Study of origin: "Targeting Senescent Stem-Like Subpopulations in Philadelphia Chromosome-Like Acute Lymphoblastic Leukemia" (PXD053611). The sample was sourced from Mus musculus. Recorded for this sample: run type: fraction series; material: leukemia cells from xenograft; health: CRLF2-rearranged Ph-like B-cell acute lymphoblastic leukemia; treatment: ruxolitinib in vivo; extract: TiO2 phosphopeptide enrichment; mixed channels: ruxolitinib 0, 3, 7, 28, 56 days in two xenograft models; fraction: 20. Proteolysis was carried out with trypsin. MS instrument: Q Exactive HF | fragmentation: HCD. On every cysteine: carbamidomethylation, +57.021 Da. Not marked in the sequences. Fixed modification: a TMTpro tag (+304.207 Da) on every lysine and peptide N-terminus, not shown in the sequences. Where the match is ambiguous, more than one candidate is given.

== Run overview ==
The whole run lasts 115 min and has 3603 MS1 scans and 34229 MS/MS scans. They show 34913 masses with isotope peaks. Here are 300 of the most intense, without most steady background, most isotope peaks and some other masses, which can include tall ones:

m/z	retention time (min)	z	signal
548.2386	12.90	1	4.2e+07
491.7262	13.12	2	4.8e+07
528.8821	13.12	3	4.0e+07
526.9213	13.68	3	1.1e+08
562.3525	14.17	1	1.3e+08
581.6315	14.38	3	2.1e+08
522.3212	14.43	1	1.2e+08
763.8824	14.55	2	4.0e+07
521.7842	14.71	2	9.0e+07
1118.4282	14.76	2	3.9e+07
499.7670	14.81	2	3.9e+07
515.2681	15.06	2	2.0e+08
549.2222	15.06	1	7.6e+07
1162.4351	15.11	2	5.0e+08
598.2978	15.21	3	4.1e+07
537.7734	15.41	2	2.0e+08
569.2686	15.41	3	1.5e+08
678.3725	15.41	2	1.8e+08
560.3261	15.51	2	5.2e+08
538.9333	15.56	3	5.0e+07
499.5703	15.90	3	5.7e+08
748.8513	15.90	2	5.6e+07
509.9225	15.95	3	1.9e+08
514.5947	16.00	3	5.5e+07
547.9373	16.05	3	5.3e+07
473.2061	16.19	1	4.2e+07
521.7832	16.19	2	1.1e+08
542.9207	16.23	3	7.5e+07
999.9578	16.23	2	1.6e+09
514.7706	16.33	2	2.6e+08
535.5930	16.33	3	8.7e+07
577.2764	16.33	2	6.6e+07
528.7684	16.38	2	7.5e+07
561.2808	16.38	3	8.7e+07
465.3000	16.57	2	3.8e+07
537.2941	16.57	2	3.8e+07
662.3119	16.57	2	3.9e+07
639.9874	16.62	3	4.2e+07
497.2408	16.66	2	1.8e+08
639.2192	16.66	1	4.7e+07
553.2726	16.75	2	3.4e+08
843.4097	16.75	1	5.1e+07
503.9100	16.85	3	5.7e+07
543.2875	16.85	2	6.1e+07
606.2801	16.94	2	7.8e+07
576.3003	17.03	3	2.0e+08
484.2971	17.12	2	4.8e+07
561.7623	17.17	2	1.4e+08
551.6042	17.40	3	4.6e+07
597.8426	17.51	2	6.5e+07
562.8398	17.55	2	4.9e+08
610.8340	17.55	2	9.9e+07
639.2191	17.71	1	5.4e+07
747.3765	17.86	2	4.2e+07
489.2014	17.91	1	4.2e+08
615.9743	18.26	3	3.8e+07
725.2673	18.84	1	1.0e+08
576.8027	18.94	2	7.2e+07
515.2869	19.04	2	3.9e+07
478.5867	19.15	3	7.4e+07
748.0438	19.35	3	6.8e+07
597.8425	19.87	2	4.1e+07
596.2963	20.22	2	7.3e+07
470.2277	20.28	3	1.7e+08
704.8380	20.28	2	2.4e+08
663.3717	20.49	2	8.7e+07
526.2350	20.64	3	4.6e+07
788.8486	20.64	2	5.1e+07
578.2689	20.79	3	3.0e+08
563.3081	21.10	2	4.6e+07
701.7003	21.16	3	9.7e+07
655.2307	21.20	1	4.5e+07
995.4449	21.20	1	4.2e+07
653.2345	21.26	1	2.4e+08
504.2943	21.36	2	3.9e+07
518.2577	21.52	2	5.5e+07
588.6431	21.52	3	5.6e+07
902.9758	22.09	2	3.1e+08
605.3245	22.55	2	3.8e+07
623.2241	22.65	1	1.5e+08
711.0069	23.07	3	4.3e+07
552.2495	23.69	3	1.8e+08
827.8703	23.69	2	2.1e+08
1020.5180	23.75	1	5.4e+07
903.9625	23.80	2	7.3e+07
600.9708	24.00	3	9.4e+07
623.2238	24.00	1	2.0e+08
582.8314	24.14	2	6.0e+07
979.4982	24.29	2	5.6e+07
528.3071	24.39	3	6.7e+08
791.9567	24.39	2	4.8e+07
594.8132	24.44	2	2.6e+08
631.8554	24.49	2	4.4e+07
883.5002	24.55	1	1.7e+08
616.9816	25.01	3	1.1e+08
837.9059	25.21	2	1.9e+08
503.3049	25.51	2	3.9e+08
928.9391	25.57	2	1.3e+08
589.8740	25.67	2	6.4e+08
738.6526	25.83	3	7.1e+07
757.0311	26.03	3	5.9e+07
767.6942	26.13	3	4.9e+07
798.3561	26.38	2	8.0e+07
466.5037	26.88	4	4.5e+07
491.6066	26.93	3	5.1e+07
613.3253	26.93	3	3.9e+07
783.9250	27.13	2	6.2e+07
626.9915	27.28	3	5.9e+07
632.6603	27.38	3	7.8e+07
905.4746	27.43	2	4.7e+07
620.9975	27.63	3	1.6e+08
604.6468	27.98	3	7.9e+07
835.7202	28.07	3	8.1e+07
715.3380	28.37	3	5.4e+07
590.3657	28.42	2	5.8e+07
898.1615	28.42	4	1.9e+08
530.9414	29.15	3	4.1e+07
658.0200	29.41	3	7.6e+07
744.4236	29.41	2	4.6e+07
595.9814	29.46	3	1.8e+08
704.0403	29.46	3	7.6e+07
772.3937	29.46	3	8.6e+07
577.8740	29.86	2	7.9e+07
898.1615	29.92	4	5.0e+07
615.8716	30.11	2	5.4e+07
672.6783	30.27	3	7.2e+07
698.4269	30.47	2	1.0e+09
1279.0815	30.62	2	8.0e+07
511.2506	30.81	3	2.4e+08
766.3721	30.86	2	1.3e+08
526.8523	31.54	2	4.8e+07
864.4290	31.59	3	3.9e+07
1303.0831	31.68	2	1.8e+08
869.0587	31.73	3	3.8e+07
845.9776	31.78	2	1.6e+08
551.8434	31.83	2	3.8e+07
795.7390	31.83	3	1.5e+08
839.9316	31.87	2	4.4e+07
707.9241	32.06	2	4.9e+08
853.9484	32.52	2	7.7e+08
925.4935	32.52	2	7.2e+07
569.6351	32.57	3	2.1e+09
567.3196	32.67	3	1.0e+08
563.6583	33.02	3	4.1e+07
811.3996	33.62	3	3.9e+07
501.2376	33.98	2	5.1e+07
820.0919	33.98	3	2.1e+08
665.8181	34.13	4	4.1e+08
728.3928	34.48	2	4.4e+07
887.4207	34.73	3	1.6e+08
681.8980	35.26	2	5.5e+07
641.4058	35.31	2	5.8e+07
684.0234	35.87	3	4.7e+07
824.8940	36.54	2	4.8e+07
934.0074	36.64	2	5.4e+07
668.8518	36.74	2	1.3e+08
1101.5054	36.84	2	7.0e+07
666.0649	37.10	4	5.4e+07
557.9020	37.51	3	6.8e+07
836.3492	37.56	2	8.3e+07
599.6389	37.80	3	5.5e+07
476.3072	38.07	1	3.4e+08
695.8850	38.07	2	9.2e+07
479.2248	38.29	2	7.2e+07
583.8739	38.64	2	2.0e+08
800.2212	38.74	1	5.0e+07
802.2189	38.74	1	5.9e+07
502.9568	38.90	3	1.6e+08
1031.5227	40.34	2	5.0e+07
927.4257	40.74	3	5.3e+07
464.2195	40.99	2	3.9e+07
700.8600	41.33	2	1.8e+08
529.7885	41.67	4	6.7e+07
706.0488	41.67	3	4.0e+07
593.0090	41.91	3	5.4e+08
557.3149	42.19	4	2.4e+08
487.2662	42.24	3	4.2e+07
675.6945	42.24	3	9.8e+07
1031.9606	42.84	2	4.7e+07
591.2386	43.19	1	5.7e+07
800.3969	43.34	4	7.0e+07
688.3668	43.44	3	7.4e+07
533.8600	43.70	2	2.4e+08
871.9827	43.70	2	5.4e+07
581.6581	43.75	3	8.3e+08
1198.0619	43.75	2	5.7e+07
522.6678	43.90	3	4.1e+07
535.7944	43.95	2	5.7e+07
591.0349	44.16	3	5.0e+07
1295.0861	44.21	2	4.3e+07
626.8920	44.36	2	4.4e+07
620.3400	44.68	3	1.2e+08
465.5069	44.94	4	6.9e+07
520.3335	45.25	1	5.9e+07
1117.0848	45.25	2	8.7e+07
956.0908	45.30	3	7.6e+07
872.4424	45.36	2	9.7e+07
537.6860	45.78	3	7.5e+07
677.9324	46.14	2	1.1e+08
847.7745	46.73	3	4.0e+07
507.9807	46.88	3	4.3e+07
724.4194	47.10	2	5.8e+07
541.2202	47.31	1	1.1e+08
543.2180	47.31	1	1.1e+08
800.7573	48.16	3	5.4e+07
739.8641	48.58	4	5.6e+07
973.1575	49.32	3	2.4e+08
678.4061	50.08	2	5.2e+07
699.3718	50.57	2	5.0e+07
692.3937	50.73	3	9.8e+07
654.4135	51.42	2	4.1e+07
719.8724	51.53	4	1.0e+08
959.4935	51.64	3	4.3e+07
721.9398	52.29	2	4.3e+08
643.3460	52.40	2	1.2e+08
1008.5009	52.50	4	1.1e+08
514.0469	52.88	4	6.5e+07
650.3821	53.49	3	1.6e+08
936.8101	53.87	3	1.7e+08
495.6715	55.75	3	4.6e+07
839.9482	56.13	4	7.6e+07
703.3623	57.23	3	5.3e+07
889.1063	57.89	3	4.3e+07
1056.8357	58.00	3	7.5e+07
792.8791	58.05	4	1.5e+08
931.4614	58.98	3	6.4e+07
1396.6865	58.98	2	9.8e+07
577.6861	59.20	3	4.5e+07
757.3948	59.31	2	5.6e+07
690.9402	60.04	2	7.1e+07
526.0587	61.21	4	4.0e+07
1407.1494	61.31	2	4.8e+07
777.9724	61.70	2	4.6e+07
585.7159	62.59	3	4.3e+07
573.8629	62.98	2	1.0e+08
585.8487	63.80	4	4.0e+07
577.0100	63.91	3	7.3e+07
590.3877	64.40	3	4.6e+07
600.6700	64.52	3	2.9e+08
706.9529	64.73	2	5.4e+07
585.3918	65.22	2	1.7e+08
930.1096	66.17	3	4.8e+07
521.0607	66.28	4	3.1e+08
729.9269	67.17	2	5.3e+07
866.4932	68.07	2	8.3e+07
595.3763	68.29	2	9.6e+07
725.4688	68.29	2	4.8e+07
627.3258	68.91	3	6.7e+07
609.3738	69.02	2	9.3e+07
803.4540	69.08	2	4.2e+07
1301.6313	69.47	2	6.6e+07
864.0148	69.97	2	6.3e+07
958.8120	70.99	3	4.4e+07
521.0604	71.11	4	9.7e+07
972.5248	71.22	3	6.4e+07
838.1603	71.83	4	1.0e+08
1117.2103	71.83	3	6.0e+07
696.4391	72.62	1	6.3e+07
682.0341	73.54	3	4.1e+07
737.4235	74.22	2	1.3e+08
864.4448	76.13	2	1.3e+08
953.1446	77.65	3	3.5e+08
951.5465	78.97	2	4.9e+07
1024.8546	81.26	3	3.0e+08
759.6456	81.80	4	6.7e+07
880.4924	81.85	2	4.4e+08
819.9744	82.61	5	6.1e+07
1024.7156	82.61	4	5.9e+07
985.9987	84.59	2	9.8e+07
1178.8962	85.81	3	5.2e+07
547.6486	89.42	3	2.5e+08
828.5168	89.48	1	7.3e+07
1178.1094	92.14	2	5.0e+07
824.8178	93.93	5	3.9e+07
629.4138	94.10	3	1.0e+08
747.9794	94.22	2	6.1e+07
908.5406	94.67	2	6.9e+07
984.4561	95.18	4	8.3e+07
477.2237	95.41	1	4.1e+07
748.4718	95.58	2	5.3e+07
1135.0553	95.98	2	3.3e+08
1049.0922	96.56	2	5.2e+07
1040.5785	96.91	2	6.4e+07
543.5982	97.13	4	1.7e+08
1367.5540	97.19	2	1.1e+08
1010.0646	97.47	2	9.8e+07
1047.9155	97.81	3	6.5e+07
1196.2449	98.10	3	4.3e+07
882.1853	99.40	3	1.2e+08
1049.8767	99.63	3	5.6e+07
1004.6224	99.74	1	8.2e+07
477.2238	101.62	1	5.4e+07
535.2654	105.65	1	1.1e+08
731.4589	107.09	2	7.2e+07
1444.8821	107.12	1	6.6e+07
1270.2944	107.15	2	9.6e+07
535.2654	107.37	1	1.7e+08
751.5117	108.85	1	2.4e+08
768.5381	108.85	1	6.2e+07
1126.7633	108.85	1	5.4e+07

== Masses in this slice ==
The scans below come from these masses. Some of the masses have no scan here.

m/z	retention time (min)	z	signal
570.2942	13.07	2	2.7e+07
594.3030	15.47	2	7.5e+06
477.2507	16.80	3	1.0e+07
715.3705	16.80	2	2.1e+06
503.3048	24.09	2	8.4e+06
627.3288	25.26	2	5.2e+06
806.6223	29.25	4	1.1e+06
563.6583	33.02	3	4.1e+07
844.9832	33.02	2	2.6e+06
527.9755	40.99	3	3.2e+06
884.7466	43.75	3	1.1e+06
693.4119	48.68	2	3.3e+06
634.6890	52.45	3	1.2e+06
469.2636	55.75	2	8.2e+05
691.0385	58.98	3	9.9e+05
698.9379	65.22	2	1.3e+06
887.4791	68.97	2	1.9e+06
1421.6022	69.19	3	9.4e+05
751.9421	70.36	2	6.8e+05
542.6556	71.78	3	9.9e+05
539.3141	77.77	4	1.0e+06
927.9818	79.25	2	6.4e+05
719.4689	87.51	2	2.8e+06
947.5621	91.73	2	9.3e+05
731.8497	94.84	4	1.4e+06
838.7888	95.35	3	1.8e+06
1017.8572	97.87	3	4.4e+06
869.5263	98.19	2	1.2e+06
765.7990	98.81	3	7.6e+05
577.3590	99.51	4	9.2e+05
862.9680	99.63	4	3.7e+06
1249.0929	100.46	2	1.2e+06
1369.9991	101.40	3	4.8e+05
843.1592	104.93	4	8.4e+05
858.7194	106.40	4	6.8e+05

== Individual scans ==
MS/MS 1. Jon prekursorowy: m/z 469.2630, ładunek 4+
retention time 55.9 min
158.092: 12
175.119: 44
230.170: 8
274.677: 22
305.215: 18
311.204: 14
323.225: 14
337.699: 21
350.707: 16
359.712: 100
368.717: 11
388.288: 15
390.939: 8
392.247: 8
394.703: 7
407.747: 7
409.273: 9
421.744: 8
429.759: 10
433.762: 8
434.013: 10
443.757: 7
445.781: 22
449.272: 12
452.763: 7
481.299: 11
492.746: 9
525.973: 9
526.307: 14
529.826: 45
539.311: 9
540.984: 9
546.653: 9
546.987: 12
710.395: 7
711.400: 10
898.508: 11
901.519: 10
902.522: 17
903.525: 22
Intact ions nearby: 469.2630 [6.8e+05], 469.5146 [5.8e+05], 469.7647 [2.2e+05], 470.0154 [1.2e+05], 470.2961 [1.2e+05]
Fragment matches:
175.119 y1 +R
445.781 y4²⁺ +PWK
481.299 y5²⁺ +A
529.826 y6²⁺ +P
392.247 b1 +S
274.677 b2²⁺ +R
492.746 b6²⁺
158.092 y1-NH3
359.712 b4-H3PO4²⁺
443.757 b6-H3PO4²⁺
305.215 cleaved tag
Call: SRTS(+79.97)PAPWKR
Certainty: probable
Other contenders: SRT(+79.97)SPAPWKR [outside chance]

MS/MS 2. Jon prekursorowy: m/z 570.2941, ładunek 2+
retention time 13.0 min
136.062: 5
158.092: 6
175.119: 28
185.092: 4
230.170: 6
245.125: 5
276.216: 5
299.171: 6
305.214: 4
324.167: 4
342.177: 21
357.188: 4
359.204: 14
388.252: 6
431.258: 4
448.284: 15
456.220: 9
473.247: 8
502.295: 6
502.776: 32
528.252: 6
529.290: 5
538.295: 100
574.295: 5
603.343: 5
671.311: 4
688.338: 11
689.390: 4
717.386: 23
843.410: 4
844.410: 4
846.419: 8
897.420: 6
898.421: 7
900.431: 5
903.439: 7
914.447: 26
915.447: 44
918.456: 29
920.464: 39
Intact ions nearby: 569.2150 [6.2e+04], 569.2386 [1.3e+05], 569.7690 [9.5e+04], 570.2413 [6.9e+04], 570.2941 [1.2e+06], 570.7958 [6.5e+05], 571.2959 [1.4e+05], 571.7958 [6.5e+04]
Fragment matches:
175.119 y1 +R
359.204 y3 +PS
473.247 y4 +N
574.295 y5 +T
688.338 y6 +N
158.092 y1-NH3
245.125 y2-NH3
342.177 y3-NH3
456.220 y4-NH3
671.311 y6-NH3
502.295 b2-CH4SO
603.343 b3-CH4SO
717.386 b4-CH4SO
538.295 a2
305.214 cleaved tag
Call: M(+15.99)NTNPSR
Certainty: secure

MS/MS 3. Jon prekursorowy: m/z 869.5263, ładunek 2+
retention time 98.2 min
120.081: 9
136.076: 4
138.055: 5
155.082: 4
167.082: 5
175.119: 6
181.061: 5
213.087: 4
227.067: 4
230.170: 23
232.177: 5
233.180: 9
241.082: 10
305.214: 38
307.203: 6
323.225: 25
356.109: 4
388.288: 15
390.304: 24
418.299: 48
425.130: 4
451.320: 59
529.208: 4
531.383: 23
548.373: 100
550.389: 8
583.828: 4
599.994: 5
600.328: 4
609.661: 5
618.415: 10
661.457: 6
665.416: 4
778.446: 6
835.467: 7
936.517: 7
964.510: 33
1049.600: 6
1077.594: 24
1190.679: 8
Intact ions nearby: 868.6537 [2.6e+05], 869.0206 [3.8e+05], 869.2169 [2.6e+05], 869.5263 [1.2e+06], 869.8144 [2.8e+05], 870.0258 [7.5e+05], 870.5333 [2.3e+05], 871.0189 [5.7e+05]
Fragment matches:
451.320 y1 +K
548.373 y2 +P
661.457 y3 +I
418.299 b1 +I
531.383 b2 +L
618.415 b3 +S
778.446 b4 +C
835.467 b5 +G
964.510 b6 +E
1077.594 b7 +L
1190.679 b8 +I
390.304 a1
936.517 a6
1049.600 a7
305.214 cleaved tag
Call: ILSCGELIPK
Certainty: secure

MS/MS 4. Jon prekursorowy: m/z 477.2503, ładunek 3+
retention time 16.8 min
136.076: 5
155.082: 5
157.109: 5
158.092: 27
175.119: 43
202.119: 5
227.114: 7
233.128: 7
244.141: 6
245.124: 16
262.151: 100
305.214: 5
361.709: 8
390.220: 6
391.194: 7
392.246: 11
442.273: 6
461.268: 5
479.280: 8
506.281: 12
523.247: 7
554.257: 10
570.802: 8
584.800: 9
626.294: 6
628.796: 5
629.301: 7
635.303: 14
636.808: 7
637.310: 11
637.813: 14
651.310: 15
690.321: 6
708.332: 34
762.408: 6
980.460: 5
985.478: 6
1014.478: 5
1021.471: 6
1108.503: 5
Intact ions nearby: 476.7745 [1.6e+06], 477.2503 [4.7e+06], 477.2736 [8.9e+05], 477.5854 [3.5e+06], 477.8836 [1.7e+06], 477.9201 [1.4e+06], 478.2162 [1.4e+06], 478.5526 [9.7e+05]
Fragment matches:
175.119 y1 +R
262.151 y2 +S
391.194 y3 +E
554.257 y4 +Y
651.310 y5 +P
708.332 y6 +G
392.246 b1 +S
479.280 b2 +S
361.709 b4²⁺ +SR
390.220 b5²⁺ +G
584.800 b8²⁺ +PYE
157.109 y1-H2O
158.092 y1-NH3
244.141 y2-H2O
245.124 y2-NH3
690.321 y6-H2O
1021.471 y9-NH3
461.268 b2-H2O
762.408 b5-NH3
155.082 internal GP
136.076 immonium Y
305.214 cleaved tag
Call: SSSRGPYESR
Certainty: secure

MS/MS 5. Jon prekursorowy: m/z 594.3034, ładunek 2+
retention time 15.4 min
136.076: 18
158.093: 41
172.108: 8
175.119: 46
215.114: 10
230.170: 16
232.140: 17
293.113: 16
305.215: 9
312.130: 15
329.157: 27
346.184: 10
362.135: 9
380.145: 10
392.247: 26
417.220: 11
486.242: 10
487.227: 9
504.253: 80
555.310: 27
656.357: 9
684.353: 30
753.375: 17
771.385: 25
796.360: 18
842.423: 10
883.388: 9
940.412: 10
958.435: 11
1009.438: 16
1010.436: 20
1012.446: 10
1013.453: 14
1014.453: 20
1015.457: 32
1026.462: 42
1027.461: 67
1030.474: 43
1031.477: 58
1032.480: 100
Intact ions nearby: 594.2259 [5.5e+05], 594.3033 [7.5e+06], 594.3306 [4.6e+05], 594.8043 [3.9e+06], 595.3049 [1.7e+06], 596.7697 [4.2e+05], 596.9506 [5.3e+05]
Fragment matches:
175.119 y1 +R
232.140 y2 +G
346.184 y3 +N
417.220 y4 +A
504.253 y5 +S
796.360 y7 +YE
392.247 b1 +S
555.310 b2 +Y
684.353 b3 +E
771.385 b4 +S
842.423 b5 +A
158.093 y1-NH3
215.114 y2-NH3
329.157 y3-NH3
486.242 y5-H2O
487.227 y5-NH3
753.375 b4-H2O
656.357 a3
293.113 internal YE
362.135 internal YES-H2O
380.145 internal YES
136.076 immonium Y
305.215 cleaved tag
Call: SYESANGR
Certainty: secure

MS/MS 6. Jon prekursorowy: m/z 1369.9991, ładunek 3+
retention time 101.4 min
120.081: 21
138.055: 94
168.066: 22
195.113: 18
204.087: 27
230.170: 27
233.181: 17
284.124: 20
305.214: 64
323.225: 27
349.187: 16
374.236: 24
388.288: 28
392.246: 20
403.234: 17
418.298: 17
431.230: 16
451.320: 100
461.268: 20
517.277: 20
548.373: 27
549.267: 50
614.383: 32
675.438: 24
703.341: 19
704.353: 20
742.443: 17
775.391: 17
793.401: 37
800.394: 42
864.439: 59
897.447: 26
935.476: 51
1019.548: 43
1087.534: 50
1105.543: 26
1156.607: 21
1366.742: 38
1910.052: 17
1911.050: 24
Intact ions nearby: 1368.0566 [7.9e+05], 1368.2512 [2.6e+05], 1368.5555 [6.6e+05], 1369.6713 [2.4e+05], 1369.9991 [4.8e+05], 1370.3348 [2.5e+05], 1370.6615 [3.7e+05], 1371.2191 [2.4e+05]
Fragment matches:
451.320 y1 +K
614.383 y2 +Y
742.443 y3 +Q
1019.548 y6 +GGY
1156.607 y7 +H
1366.742 y9 +PL
1910.052 y14
392.246 b1 +S
461.268 b2-H3PO4
793.401 b6-H3PO4
864.439 b7-H3PO4
935.476 b8-H3PO4
284.124 internal PAD
349.187 internal PPPG
431.230 internal PLGY
517.277 internal PPGPPA
549.267 internal PPAPAD
305.214 cleaved tag
1911.050 y14 M+1
Call: SS(+79.97)SSSAAAST(+79.97)PPPGPPAPADPLGYLPLHGGYQYK picked at isotope +1
Certainty: outside chance
Other contenders: SSSSS(+79.97)AAAST(+79.97)PPPGPPAPADPLGYLPLHGGYQYK picked at isotope +1 [outside chance]; SSS(+79.97)SSAAAST(+79.97)PPPGPPAPADPLGYLPLHGGYQYK picked at isotope +1 [outside chance]; SSSS(+79.97)SAAAST(+79.97)PPPGPPAPADPLGYLPLHGGYQYK picked at isotope +1 [outside chance]

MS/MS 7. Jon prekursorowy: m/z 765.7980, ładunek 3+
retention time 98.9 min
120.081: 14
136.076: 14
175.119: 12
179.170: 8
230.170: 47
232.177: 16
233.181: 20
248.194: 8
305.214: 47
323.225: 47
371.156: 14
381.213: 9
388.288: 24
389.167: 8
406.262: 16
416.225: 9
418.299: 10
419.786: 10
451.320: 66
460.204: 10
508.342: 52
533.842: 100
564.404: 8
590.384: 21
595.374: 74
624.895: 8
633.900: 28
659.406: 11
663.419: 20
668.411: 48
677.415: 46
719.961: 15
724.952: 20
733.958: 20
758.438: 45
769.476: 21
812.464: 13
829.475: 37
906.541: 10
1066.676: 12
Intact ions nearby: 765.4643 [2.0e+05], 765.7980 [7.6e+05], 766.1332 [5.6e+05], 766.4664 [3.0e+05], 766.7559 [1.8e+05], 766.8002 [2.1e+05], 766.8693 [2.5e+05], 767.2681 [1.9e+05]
Fragment matches:
451.320 y1 +K
508.342 y2 +G
595.374 y3 +S
758.438 y4 +Y
829.475 y5 +A
406.262 b1 +T
419.786 b2²⁺ +K
1066.676 b4 +LD
533.842 b4²⁺
590.384 b5²⁺ +L
633.900 b6²⁺ +S
677.415 b7²⁺ +S
733.958 b8²⁺ +L
769.476 b9²⁺ +A
624.895 b6-H2O²⁺
668.411 b7-H2O²⁺
724.952 b8-H2O²⁺
136.076 immonium Y
305.214 cleaved tag
Call: TKLDLSSLAYSGK
Certainty: secure

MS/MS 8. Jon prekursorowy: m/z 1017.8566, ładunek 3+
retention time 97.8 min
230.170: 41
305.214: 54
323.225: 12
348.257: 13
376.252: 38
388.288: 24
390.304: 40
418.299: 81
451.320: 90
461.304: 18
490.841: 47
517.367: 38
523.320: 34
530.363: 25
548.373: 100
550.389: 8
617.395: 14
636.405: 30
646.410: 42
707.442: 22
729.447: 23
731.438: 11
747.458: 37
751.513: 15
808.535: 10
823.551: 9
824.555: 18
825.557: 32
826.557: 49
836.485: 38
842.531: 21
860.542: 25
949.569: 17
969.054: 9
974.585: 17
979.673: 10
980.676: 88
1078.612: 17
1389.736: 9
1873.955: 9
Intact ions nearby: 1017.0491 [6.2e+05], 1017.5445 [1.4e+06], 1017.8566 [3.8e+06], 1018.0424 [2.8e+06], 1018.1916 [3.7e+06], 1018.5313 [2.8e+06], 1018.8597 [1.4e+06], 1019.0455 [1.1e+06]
Fragment matches:
451.320 y1 +K
980.676 y3 +PK
490.841 y3²⁺
418.299 b1 +I
517.367 b2 +V
646.410 b3 +E
747.458 b4 +T
860.542 b5 +I
974.585 b6 +N
729.447 b4-H2O
842.531 b5-H2O
390.304 a1
530.363 internal PK
305.214 cleaved tag
Call: IVETINS(+79.97)DS(+79.97)DSEFGIPKK
Certainty: outside chance
Other contenders: IVETINSDS(+79.97)DS(+79.97)EFGIPKK [outside chance]; IVETINS(+79.97)DSDS(+79.97)EFGIPKK [outside chance]

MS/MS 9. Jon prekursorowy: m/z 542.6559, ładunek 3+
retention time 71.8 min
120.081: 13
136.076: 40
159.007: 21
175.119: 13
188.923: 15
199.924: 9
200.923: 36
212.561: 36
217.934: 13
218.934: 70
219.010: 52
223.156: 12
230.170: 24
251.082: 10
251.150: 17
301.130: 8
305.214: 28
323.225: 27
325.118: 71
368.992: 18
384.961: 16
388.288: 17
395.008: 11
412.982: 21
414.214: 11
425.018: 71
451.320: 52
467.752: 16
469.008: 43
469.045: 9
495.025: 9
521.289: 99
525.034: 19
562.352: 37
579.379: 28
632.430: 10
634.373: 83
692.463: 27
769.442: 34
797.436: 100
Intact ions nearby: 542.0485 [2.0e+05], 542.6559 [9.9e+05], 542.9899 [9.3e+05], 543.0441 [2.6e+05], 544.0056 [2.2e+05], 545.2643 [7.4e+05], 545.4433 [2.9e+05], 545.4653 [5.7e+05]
Fragment matches:
451.320 y1 +K
579.379 y2 +Q
692.463 y3 +L
521.289 b2 +TD
634.373 b3 +L
797.436 b4 +Y
467.752 b5²⁺ +H
562.352 y2-NH3
769.442 a4
414.214 internal LYH
136.076 immonium Y
305.214 cleaved tag
Call: TDLYHLQK
Certainty: secure

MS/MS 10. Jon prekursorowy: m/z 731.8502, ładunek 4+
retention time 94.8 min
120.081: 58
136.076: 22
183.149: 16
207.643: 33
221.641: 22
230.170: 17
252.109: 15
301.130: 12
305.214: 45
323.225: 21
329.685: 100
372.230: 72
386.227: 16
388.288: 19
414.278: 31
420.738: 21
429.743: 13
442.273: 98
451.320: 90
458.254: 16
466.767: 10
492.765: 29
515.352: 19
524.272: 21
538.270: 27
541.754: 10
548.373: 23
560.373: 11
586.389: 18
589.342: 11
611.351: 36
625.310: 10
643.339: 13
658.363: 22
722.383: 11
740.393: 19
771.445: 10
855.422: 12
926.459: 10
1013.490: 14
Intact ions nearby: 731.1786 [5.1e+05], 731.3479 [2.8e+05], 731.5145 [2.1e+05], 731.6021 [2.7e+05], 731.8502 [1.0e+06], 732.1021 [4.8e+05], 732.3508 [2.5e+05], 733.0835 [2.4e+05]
Fragment matches:
451.320 y1 +K
611.351 y2 +C
740.393 y3 +E
855.422 y4 +D
926.459 y5 +A
442.273 b1 +H
221.641 b1²⁺
589.342 b2 +F
722.383 y3-H2O
658.363 b3-H3PO4
329.685 b3-H3PO4²⁺
771.445 b4-H3PO4
386.227 b4-H3PO4²⁺
429.743 b5-H3PO4²⁺
458.254 b6-H3PO4²⁺
538.270 b7-H3PO4²⁺
643.339 b9-H3PO4²⁺
414.278 a1
252.109 internal HN
301.130 internal YH
625.310 internal PLYHN
120.081 immonium F
136.076 immonium Y
305.214 cleaved tag
Call: HFS(+79.97)ISGCPLYHNLSADECK picked at isotope +1
Certainty: probable

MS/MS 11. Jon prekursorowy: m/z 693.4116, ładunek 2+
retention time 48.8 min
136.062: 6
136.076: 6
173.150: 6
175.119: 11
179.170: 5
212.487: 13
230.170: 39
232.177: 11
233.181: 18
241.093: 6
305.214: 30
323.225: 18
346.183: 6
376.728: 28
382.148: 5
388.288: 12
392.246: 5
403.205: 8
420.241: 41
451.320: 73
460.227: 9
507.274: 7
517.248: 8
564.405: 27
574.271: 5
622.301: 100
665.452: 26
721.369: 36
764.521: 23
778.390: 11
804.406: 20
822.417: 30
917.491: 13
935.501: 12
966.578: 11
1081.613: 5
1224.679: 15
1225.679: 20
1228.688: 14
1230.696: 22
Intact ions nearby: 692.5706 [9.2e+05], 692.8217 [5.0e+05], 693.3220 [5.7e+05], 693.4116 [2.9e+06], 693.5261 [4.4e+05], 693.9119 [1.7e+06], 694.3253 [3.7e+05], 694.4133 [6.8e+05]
Fragment matches:
451.320 y1 +K
564.405 y2 +L
665.452 y3 +T
764.521 y4 +V
966.578 y6 +SD
420.241 b1 +D
507.274 b2 +S
622.301 b3 +D
721.369 b4 +V
822.417 b5 +T
935.501 b6 +L
804.406 b5-H2O
917.491 b6-H2O
392.246 a1
305.214 cleaved tag
Call: DSDVTLK
Certainty: secure

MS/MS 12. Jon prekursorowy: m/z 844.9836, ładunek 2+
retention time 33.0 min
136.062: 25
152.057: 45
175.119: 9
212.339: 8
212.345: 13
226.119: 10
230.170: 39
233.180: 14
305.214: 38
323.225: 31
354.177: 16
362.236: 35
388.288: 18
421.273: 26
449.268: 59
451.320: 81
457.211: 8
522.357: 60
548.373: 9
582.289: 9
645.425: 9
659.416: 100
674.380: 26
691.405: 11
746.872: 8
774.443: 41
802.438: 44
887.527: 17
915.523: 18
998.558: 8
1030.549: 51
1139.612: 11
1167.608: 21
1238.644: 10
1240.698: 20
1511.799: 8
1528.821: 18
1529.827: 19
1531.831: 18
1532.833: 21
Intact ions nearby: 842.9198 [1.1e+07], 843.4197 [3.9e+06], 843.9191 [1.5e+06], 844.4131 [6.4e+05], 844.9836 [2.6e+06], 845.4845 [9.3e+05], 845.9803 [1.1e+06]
Fragment matches:
451.320 y1 +K
522.357 y2 +A
659.416 y3 +H
774.443 y4 +D
887.527 y5 +I
1240.698 y8 +PQQ
362.236 b1 +G
449.268 b2 +S
674.380 b4 +PQ
802.438 b5 +Q
915.523 b6 +I
1030.549 b7 +D
1167.608 b8 +H
1238.644 b9 +A
998.558 y6-NH3
421.273 a2
1139.612 a8
226.119 internal PQ
354.177 internal PQQ
582.289 internal PQQID
305.214 cleaved tag
Call: GSPQQIDHAK
Certainty: secure

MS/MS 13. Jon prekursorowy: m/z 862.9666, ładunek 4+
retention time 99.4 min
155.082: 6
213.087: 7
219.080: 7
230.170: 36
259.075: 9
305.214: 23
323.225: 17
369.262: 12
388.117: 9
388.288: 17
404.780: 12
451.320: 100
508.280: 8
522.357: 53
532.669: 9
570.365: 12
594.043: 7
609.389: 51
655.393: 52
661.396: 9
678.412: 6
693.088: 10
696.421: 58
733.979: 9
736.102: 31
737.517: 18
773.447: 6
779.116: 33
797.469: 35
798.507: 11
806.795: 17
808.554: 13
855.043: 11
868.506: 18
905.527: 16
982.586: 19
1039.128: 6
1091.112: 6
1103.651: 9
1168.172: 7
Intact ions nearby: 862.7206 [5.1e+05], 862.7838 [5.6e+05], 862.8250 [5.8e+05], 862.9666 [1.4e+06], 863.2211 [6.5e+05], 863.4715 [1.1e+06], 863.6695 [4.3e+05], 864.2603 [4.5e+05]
Fragment matches:
451.320 y1 +K
522.357 y2 +A
609.389 y3 +S
696.421 y4 +S
797.469 y5 +T
868.506 y6 +A
737.517 b1 +K
369.262 b1²⁺
808.554 b2 +A
404.780 b2²⁺
733.979 b5²⁺ +PKE
798.507 b6²⁺ +E
532.669 b6³⁺
855.043 b7²⁺ +L
570.365 b7³⁺
594.043 b8³⁺ +A
678.412 y4-H2O
982.586 b10-H3PO4²⁺
1039.128 b11-H3PO4²⁺
1103.651 b12-H3PO4²⁺
1168.172 b13-H3PO4²⁺
219.080 internal M(+15.99)A
305.214 cleaved tag
Call: KAPKEELAS(+79.97)DLEEM(+15.99)ATSSAK picked at isotope +1
Certainty: secure

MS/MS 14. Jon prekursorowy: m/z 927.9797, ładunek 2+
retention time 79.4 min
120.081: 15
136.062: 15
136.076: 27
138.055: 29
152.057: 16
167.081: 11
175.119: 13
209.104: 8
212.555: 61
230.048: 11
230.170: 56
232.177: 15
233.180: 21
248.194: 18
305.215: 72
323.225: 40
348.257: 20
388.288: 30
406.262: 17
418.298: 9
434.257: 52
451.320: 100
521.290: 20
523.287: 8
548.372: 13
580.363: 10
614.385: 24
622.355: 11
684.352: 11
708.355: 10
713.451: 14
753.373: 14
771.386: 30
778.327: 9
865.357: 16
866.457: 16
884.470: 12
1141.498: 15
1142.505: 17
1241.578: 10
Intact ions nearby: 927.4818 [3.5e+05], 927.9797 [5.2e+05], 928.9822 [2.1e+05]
Fragment matches:
451.320 y1 +K
614.385 y2 +Y
434.257 b1 +E
521.290 b2 +S
684.352 b3 +Y
771.386 b4 +S
884.470 b5 +I
753.373 b4-H2O
866.457 b5-H2O
406.262 a1
136.076 immonium Y
305.215 cleaved tag
Call: ESYSIY(+79.97)IYK picked at isotope +1
Certainty: probable

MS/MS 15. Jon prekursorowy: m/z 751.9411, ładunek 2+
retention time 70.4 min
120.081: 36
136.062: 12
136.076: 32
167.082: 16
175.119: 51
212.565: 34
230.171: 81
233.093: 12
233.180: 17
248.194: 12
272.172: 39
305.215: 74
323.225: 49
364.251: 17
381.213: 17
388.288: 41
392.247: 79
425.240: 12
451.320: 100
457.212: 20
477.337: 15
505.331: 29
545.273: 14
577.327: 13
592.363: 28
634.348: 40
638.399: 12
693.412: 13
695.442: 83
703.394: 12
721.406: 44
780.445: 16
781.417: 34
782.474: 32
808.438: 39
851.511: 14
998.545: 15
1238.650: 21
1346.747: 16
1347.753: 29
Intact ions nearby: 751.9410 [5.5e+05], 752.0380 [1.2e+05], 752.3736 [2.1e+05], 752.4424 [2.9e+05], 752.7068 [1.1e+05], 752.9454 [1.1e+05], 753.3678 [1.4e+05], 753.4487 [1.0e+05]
Fragment matches:
451.320 y1 +K
695.442 y3 +PF
782.474 y4 +S
998.545 y6 +SE
392.247 b1 +S
505.331 b2 +L
592.363 b3 +S
721.406 b4 +E
808.438 b5 +S
703.394 b4-H2O
364.251 a1
477.337 a2
693.412 a4
780.445 a5
120.081 immonium F
305.215 cleaved tag
Call: SLSESPFK
Certainty: secure

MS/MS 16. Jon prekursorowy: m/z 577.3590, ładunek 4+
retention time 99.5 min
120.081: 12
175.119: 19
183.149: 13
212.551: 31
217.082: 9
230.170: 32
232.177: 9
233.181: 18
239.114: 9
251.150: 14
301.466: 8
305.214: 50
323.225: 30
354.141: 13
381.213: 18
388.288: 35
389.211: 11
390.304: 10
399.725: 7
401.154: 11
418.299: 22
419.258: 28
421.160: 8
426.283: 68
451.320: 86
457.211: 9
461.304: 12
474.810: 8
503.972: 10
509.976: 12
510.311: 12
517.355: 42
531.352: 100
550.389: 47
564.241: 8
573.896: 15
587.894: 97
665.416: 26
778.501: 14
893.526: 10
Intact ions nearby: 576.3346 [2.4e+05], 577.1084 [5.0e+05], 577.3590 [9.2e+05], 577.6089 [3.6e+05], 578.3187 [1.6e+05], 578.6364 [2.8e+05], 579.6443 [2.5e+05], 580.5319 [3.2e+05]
Fragment matches: nothing assigned
Call: no reliable match

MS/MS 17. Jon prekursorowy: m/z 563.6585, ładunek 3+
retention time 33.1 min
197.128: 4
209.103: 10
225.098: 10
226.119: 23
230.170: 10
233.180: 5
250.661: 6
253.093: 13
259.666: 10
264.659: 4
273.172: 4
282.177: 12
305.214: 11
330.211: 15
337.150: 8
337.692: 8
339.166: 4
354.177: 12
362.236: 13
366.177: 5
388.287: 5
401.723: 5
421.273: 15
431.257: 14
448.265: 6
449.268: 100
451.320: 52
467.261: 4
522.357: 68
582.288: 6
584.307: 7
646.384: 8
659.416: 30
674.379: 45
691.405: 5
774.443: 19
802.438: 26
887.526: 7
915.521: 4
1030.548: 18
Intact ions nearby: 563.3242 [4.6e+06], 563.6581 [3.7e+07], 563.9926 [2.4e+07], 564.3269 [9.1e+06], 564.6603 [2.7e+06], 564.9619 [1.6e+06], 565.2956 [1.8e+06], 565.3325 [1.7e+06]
The same neutral mass as scan 12, in a different charge state and at about the same time. The peaks in common include that scan's b5, b6, b7, y1, y2, y3, y4 and y5.
Fragment matches:
451.320 y1 +K
522.357 y2 +A
659.416 y3 +H
330.211 y3²⁺
774.443 y4 +D
887.526 y5 +I
362.236 b1 +G
449.268 b2 +S
674.379 b4 +PQ
802.438 b5 +Q
915.521 b6 +I
1030.548 b7 +D
584.307 b8²⁺ +H
431.257 b2-H2O
421.273 a2
646.384 a4
209.103 internal HA
225.098 internal DH-CO
226.119 internal PQ
253.093 internal DH
354.177 internal PQQ
366.177 internal IDH
467.261 internal PQQI
582.288 internal PQQID
305.214 cleaved tag
Call: GSPQQIDHAK
Certainty: secure

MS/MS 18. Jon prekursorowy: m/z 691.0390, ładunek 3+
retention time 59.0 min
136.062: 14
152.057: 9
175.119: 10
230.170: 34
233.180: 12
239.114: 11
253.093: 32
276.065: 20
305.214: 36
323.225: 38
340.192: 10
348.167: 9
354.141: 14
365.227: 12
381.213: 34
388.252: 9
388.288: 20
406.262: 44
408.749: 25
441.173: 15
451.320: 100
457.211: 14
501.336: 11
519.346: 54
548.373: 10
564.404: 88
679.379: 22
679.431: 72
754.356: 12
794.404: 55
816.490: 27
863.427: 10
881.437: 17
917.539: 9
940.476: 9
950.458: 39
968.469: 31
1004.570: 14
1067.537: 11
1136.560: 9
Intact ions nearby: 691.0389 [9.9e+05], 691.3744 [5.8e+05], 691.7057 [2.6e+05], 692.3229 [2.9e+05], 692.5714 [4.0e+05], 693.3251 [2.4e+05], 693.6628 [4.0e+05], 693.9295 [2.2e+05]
Fragment matches:
451.320 y1 +K
564.404 y2 +L
679.431 y3 +D
816.490 y4 +H
408.749 y4²⁺
917.539 y5 +T
1004.570 y6 +S
406.262 b1 +T
519.346 b2 +I
679.379 b3 +C
794.404 b4 +D
881.437 b5 +S
968.469 b6 +S
1067.537 b7 +V
754.356 b11²⁺
501.336 b2-H2O
863.427 b5-H2O
950.458 b6-H2O
1136.560 b8-H2O
940.476 a6
239.114 internal TH
253.093 internal HD
276.065 internal CD
354.141 internal THD
441.173 internal STHD
305.214 cleaved tag
Call: TICDSSVSTHDLK
Certainty: secure

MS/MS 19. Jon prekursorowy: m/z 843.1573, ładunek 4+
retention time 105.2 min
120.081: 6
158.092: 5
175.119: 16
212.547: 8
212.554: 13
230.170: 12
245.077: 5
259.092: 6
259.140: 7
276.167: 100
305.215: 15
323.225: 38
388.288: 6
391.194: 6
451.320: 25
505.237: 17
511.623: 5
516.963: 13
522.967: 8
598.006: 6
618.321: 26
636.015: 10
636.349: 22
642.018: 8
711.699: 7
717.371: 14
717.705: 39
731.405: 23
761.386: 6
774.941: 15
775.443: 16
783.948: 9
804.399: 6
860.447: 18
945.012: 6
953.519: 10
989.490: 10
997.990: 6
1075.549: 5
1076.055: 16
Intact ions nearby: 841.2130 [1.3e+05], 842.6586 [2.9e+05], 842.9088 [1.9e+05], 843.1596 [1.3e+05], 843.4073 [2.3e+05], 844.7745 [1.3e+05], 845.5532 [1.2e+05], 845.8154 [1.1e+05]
Fragment matches: nothing assigned
Call: no reliable match

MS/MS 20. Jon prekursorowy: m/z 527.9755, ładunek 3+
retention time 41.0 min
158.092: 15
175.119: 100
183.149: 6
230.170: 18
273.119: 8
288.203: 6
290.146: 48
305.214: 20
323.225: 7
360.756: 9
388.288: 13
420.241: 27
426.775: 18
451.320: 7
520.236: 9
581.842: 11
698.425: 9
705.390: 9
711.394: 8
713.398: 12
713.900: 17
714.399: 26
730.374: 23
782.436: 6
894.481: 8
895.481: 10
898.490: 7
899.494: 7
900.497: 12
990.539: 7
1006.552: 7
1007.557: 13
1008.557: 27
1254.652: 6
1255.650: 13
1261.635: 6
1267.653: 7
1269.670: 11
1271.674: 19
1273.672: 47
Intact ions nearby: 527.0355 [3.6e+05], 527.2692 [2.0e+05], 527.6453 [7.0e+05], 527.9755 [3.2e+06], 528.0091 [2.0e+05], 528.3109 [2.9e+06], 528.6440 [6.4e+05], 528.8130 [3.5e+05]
Fragment matches:
175.119 y1 +R
290.146 y2 +D
520.236 y4 +TE
730.374 y6 +PI
581.842 y7²⁺ +K
420.241 b1 +D
426.775 b2²⁺ +K
158.092 y1-NH3
273.119 y2-NH3
305.214 cleaved tag
Call: DKPITEDR
Certainty: secure

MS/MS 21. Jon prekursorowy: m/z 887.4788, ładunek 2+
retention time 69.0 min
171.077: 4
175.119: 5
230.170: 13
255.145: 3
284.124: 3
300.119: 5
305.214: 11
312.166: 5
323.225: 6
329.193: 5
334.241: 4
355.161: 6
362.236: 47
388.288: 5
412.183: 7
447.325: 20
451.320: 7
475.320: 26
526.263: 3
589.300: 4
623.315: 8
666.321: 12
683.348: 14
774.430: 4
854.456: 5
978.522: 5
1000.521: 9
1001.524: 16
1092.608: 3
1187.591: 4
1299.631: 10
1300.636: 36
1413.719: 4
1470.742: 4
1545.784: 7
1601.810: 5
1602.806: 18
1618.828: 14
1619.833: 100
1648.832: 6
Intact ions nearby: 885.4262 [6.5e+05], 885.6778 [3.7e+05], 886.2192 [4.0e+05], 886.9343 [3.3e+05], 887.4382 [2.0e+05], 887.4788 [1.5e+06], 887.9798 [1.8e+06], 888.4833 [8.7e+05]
Fragment matches:
175.119 y1 +R
329.193 y3 +GP
683.348 y7
1000.521 y10 +FGL
1299.631 y13 +P(+15.99)GE
362.236 b1 +G
475.320 b2 +L
774.430 b5 +P(+15.99)GE
978.522 b7 +FG
255.145 y2-NH3
312.166 y3-NH3
666.321 y7-NH3
334.241 a1
447.325 a2
284.124 internal P(+15.99)GP(+15.99)
300.119 internal P(+15.99)GE
355.161 internal P(+15.99)GP(+15.99)A
412.183 internal P(+15.99)GP(+15.99)AG
305.214 cleaved tag
Call: GLP(+15.99)GEFGLP(+15.99)GP(+15.99)AGPR
Certainty: favoured

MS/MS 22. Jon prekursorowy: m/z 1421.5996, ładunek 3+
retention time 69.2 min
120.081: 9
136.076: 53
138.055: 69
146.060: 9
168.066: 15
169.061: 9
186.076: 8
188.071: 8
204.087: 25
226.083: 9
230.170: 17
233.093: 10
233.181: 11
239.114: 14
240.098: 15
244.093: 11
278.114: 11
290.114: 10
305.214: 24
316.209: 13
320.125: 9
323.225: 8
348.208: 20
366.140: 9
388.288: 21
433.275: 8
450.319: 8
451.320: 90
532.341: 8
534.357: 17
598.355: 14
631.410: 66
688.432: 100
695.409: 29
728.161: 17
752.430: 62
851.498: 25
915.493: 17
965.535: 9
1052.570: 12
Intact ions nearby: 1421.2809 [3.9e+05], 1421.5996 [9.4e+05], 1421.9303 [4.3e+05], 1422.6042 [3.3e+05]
Fragment matches: nothing assigned
Call: no peptide assigned

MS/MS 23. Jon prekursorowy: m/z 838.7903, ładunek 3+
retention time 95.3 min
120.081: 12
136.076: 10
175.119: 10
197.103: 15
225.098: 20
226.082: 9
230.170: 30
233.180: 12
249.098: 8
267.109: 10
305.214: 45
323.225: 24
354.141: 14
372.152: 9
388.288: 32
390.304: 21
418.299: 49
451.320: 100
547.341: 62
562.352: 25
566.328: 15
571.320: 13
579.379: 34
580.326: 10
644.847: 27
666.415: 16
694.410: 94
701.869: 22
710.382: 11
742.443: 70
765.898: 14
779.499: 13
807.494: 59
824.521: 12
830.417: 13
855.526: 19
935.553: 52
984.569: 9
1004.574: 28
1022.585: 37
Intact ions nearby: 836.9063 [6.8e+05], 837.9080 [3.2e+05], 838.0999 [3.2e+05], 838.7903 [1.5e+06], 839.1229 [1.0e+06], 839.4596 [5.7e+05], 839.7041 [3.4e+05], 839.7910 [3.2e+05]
Fragment matches:
451.320 y1 +K
579.379 y2 +Q
742.443 y3 +Y
855.526 y4 +I
984.569 y5 +E
418.299 b1 +I
547.341 b2 +E
694.410 b3 +F
807.494 b4 +L
935.553 b5 +Q
1022.585 b6 +S
580.326 b7²⁺ +H
644.847 b8²⁺ +E
701.869 b9²⁺ +N
765.898 b10²⁺ +Q
830.417 b11²⁺ +E
562.352 y2-NH3
1004.574 b6-H2O
571.320 b7-H2O²⁺
390.304 a1
666.415 a3
779.499 a4
197.103 internal SH-CO
225.098 internal SH
249.098 internal HE-H2O
267.109 internal HE
354.141 internal SHE
372.152 internal ENQ
120.081 immonium F
136.076 immonium Y
305.214 cleaved tag
Call: IEFLQSHENQEIYQK
Certainty: secure

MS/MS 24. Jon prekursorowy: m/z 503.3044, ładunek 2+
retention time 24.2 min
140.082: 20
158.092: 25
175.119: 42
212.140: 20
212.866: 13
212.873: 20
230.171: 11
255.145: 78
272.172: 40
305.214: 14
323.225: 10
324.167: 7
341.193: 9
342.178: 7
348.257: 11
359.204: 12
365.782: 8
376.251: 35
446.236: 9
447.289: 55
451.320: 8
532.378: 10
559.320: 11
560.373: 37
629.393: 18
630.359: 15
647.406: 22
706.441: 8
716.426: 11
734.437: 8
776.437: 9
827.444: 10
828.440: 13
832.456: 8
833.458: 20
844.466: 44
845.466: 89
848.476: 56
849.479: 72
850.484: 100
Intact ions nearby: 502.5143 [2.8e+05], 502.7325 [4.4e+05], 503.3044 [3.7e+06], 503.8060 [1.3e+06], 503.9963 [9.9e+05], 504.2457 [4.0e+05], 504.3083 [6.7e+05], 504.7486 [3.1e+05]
Fragment matches:
175.119 y1 +R
272.172 y2 +P
359.204 y3 +S
446.236 y4 +S
559.320 y5 +L
630.359 y6 +A
376.251 b1 +A
447.289 b2 +A
560.373 b3 +L
647.406 b4 +S
734.437 b5 +S
158.092 y1-NH3
255.145 y2-NH3
341.193 y3-H2O
342.178 y3-NH3
629.393 b4-H2O
716.426 b5-H2O
348.257 a1
532.378 a3
706.441 a5
305.214 cleaved tag
Call: AALSSPR
Certainty: secure

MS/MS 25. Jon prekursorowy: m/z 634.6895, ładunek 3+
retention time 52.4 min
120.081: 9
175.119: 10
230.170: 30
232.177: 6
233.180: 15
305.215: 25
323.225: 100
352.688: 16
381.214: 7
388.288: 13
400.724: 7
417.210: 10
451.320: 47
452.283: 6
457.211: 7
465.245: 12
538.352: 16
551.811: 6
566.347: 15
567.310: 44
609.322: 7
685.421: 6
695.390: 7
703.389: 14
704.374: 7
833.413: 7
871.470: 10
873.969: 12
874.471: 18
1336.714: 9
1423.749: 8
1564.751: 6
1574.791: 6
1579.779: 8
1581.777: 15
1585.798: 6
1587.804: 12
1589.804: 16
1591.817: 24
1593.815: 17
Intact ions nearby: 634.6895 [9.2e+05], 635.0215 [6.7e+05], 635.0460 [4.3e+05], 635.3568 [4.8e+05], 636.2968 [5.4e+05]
Fragment matches:
451.320 y1 +K
538.352 y2 +S
685.421 y3 +F
465.245 b1 +C
609.322 b9²⁺
703.389 b3-NH3
400.724 b4-NH3²⁺
871.470 b5-NH3
120.081 immonium F
305.215 cleaved tag
Call: CVRPAGNASFSK
Certainty: probable

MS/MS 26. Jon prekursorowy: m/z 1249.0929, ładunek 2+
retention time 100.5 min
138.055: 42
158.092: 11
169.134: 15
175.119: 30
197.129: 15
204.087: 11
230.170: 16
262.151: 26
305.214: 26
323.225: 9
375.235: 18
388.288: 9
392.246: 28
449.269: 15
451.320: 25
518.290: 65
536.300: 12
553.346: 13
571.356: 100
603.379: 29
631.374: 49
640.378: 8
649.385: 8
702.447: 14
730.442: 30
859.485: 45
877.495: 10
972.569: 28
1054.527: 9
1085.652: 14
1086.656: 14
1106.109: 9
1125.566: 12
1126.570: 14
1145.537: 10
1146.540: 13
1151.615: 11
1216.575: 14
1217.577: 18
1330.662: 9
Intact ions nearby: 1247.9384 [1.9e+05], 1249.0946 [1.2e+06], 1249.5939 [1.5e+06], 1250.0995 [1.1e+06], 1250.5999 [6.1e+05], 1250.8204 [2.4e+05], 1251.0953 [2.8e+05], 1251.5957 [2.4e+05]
Fragment matches:
175.119 y1 +R
262.151 y2 +S
375.235 y3 +L
571.356 y5 +PV
392.246 b1 +S
449.269 b2 +G
158.092 y1-NH3
553.346 y5-H2O
640.378 y6-H3PO4
1145.537 y12-H3PO4
1216.575 y13-H3PO4
518.290 b3-H3PO4
631.374 b4-H3PO4
730.442 b5-H3PO4
859.485 b6-H3PO4
972.569 b7-H3PO4
1085.652 b8-H3PO4
169.134 internal PV-CO
197.129 internal PV
305.214 cleaved tag
1086.656 b8-H3PO4 M+1
1146.540 y12-H3PO4 M+1
1217.577 y13-H3PO4 M+1
Call: SGS(+79.97)IVELLAGGGSSCS(+79.97)PVLSR
Certainty: probable

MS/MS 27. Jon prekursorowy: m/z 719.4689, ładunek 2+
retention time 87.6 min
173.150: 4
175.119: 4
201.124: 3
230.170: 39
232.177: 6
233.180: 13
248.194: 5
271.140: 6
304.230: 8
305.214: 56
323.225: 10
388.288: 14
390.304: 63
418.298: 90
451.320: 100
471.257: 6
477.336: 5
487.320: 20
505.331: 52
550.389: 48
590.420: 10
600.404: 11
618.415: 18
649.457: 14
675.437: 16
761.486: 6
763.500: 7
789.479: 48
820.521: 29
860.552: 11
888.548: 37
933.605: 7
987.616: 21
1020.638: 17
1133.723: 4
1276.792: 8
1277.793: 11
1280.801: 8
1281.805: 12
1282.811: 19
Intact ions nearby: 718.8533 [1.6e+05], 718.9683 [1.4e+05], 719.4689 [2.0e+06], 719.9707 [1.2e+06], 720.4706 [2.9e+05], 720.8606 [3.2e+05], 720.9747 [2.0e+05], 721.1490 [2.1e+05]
Fragment matches:
451.320 y1 +K
550.389 y2 +V
649.457 y3 +V
763.500 y4 +N
820.521 y5 +G
933.605 y6 +I
1020.638 y7 +S
418.298 b1 +I
505.331 b2 +S
618.415 b3 +I
675.437 b4 +G
789.479 b5 +N
888.548 b6 +V
987.616 b7 +V
487.320 b2-H2O
600.404 b3-H2O
390.304 a1
477.336 a2
590.420 a3
761.486 a5
860.552 a6
201.124 internal SI
271.140 internal GNV
305.214 cleaved tag
Call: ISIGNVVK
Certainty: secure

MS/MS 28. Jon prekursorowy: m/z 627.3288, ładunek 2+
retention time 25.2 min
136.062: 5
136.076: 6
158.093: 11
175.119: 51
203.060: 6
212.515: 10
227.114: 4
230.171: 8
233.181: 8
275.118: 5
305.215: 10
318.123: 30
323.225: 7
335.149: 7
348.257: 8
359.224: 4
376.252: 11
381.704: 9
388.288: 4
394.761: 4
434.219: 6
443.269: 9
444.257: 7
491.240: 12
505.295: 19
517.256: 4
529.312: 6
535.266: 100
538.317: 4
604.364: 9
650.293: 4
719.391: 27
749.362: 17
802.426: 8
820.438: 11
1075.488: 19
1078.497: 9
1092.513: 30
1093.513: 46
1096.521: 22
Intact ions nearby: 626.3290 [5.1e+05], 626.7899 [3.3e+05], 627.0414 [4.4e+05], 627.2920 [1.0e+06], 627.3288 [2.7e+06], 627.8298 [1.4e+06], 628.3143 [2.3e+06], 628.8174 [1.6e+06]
Fragment matches:
175.119 y1 +R
335.149 y2 +C
434.219 y3 +V
535.266 y4 +T
650.293 y5 +D
749.362 y6 +V
376.252 b1 +A
505.295 b2 +E
604.364 b3 +V
719.391 b4 +D
820.438 b5 +T
158.093 y1-NH3
318.123 y2-NH3
517.256 y4-H2O
802.426 b5-H2O
348.257 a1
305.215 cleaved tag
Call: AEVDTVCR
Certainty: secure

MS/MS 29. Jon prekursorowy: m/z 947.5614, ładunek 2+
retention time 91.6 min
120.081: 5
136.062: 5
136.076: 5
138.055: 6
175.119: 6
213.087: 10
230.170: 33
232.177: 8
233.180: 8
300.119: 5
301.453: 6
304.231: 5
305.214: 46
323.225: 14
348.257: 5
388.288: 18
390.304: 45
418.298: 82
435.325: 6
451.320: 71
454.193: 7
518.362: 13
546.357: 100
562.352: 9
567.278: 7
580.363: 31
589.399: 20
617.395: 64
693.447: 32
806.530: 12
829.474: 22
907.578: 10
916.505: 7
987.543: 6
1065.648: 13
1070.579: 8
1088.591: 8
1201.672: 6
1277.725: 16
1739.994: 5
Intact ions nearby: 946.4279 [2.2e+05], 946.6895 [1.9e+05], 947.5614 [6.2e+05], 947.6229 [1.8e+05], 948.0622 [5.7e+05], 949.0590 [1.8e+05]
Fragment matches:
451.320 y1 +K
580.363 y2 +E
693.447 y3 +L
806.530 y4 +L
907.578 y5 +T
1065.648 y7 +SA
1277.725 y9 +PD
418.298 b1 +L
546.357 b2 +Q
617.395 b3 +A
829.474 b5 +PD
916.505 b6 +S
987.543 b7 +A
1088.591 b8 +T
1201.672 b9 +L
562.352 y2-H2O
1070.579 b8-H2O
390.304 a1
518.362 a2
589.399 a3
213.087 internal PD
300.119 internal PDS
305.214 cleaved tag
Call: LQAPDSATLLEK
Certainty: secure

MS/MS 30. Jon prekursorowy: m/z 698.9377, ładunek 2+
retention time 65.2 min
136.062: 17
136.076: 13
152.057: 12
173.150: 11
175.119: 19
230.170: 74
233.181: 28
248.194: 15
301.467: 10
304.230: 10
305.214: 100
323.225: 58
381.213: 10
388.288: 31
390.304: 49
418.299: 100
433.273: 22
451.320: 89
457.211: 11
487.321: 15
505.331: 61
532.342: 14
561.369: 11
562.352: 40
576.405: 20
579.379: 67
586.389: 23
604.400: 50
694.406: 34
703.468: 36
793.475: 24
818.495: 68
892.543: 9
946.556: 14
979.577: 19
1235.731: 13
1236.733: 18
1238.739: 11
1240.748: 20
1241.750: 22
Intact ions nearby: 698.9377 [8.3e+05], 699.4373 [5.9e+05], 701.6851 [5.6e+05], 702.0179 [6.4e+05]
Fragment matches:
451.320 y1 +K
579.379 y2 +Q
694.406 y3 +D
793.475 y4 +V
892.543 y5 +V
979.577 y6 +S
418.299 b1 +L
505.331 b2 +S
604.400 b3 +V
703.468 b4 +V
818.495 b5 +D
946.556 b6 +Q
561.369 y2-H2O
562.352 y2-NH3
487.321 b2-H2O
586.389 b3-H2O
390.304 a1
576.405 a3
305.214 cleaved tag
Call: LSVVDQK
Certainty: secure

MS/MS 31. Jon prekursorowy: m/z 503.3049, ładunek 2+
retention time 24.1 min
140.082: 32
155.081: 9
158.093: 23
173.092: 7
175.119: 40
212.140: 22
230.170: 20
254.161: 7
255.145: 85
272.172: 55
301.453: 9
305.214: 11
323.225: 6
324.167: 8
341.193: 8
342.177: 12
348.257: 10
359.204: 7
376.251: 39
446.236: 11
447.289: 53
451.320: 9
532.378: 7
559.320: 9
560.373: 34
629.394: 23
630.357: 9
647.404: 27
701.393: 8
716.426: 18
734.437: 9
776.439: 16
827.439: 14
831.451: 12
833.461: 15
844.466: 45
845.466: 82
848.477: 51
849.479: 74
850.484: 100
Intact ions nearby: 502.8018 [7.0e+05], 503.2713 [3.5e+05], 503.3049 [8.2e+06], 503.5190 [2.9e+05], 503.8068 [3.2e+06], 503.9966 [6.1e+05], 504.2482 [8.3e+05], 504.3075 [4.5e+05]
The same precursor as scan 24 and at about the same time. The peaks in common include that scan's b4, b5, y1, y2, y3, y4, y5 and y6.
Fragment matches:
175.119 y1 +R
272.172 y2 +P
359.204 y3 +S
446.236 y4 +S
559.320 y5 +L
630.357 y6 +A
376.251 b1 +A
447.289 b2 +A
560.373 b3 +L
647.404 b4 +S
734.437 b5 +S
158.093 y1-NH3
254.161 y2-H2O
255.145 y2-NH3
341.193 y3-H2O
342.177 y3-NH3
629.394 b4-H2O
716.426 b5-H2O
348.257 a1
532.378 a3
305.214 cleaved tag
Call: AALSSPR
Certainty: secure

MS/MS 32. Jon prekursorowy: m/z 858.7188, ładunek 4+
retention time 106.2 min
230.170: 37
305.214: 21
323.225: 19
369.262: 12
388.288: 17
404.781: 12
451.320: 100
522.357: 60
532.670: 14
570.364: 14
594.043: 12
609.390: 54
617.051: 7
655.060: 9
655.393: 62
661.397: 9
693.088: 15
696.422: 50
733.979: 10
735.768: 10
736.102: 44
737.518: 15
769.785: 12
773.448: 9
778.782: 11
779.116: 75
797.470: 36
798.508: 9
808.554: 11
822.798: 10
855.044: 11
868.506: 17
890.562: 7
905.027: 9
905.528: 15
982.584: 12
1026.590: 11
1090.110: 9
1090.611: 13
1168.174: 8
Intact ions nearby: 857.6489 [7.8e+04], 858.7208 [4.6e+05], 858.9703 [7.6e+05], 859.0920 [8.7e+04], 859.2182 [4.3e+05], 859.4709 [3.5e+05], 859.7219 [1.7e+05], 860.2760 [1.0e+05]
Fragment matches:
451.320 y1 +K
522.357 y2 +A
609.390 y3 +S
696.422 y4 +S
797.470 y5 +T
868.506 y6 +A
737.518 b1 +K
369.262 b1²⁺
808.554 b2 +A
404.781 b2²⁺
733.979 b5²⁺ +PKE
798.508 b6²⁺ +E
532.670 b6³⁺
855.044 b7²⁺ +L
570.364 b7³⁺
890.562 b8²⁺ +A
594.043 b8³⁺
982.584 b10-H3PO4²⁺
1168.174 b13-H3PO4²⁺
305.214 cleaved tag
Call: KAPKEELAS(+79.97)DLEEMATSSAK
Certainty: secure

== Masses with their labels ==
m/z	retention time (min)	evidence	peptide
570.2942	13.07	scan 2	M(+15.99)NTNPSR
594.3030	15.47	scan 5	SYESANGR
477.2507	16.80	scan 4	SSSRGPYESR
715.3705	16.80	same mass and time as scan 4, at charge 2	SSSRGPYESR
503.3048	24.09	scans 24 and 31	AALSSPR
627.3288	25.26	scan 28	AEVDTVCR
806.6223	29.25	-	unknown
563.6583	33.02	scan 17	GSPQQIDHAK
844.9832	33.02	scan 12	GSPQQIDHAK
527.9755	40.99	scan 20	DKPITEDR
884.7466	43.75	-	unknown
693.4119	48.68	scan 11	DSDVTLK
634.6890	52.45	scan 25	CVRPAGNASFSK
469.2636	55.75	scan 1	SRTS(+79.97)PAPWKR (site uncertain)
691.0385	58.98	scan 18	TICDSSVSTHDLK
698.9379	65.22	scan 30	LSVVDQK
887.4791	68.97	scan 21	GLP(+15.99)GEFGLP(+15.99)GP(+15.99)AGPR (uncertain)
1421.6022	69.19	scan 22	unknown
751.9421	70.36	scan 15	SLSESPFK
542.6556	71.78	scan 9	TDLYHLQK
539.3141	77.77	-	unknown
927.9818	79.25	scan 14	ESYSIY(+79.97)IYK picked at isotope +1
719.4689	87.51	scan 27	ISIGNVVK
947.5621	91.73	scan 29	LQAPDSATLLEK
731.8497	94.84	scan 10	HFS(+79.97)ISGCPLYHNLSADECK picked at isotope +1
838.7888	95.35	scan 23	IEFLQSHENQEIYQK
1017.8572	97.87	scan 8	IVETINS(+79.97)DS(+79.97)DSEFGIPKK (site uncertain)
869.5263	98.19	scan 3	ILSCGELIPK
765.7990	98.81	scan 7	TKLDLSSLAYSGK
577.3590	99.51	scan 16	unknown
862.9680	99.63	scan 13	KAPKEELAS(+79.97)DLEEM(+15.99)ATSSAK picked at isotope +1
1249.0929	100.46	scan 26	SGS(+79.97)IVELLAGGGSSCS(+79.97)PVLSR
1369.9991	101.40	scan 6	SS(+79.97)SSSAAAST(+79.97)PPPGPPAPADPLGYLPLHGGYQYK picked at isotope +1 (only a guess)
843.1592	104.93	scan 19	unknown
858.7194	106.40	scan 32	KAPKEELAS(+79.97)DLEEMATSSAK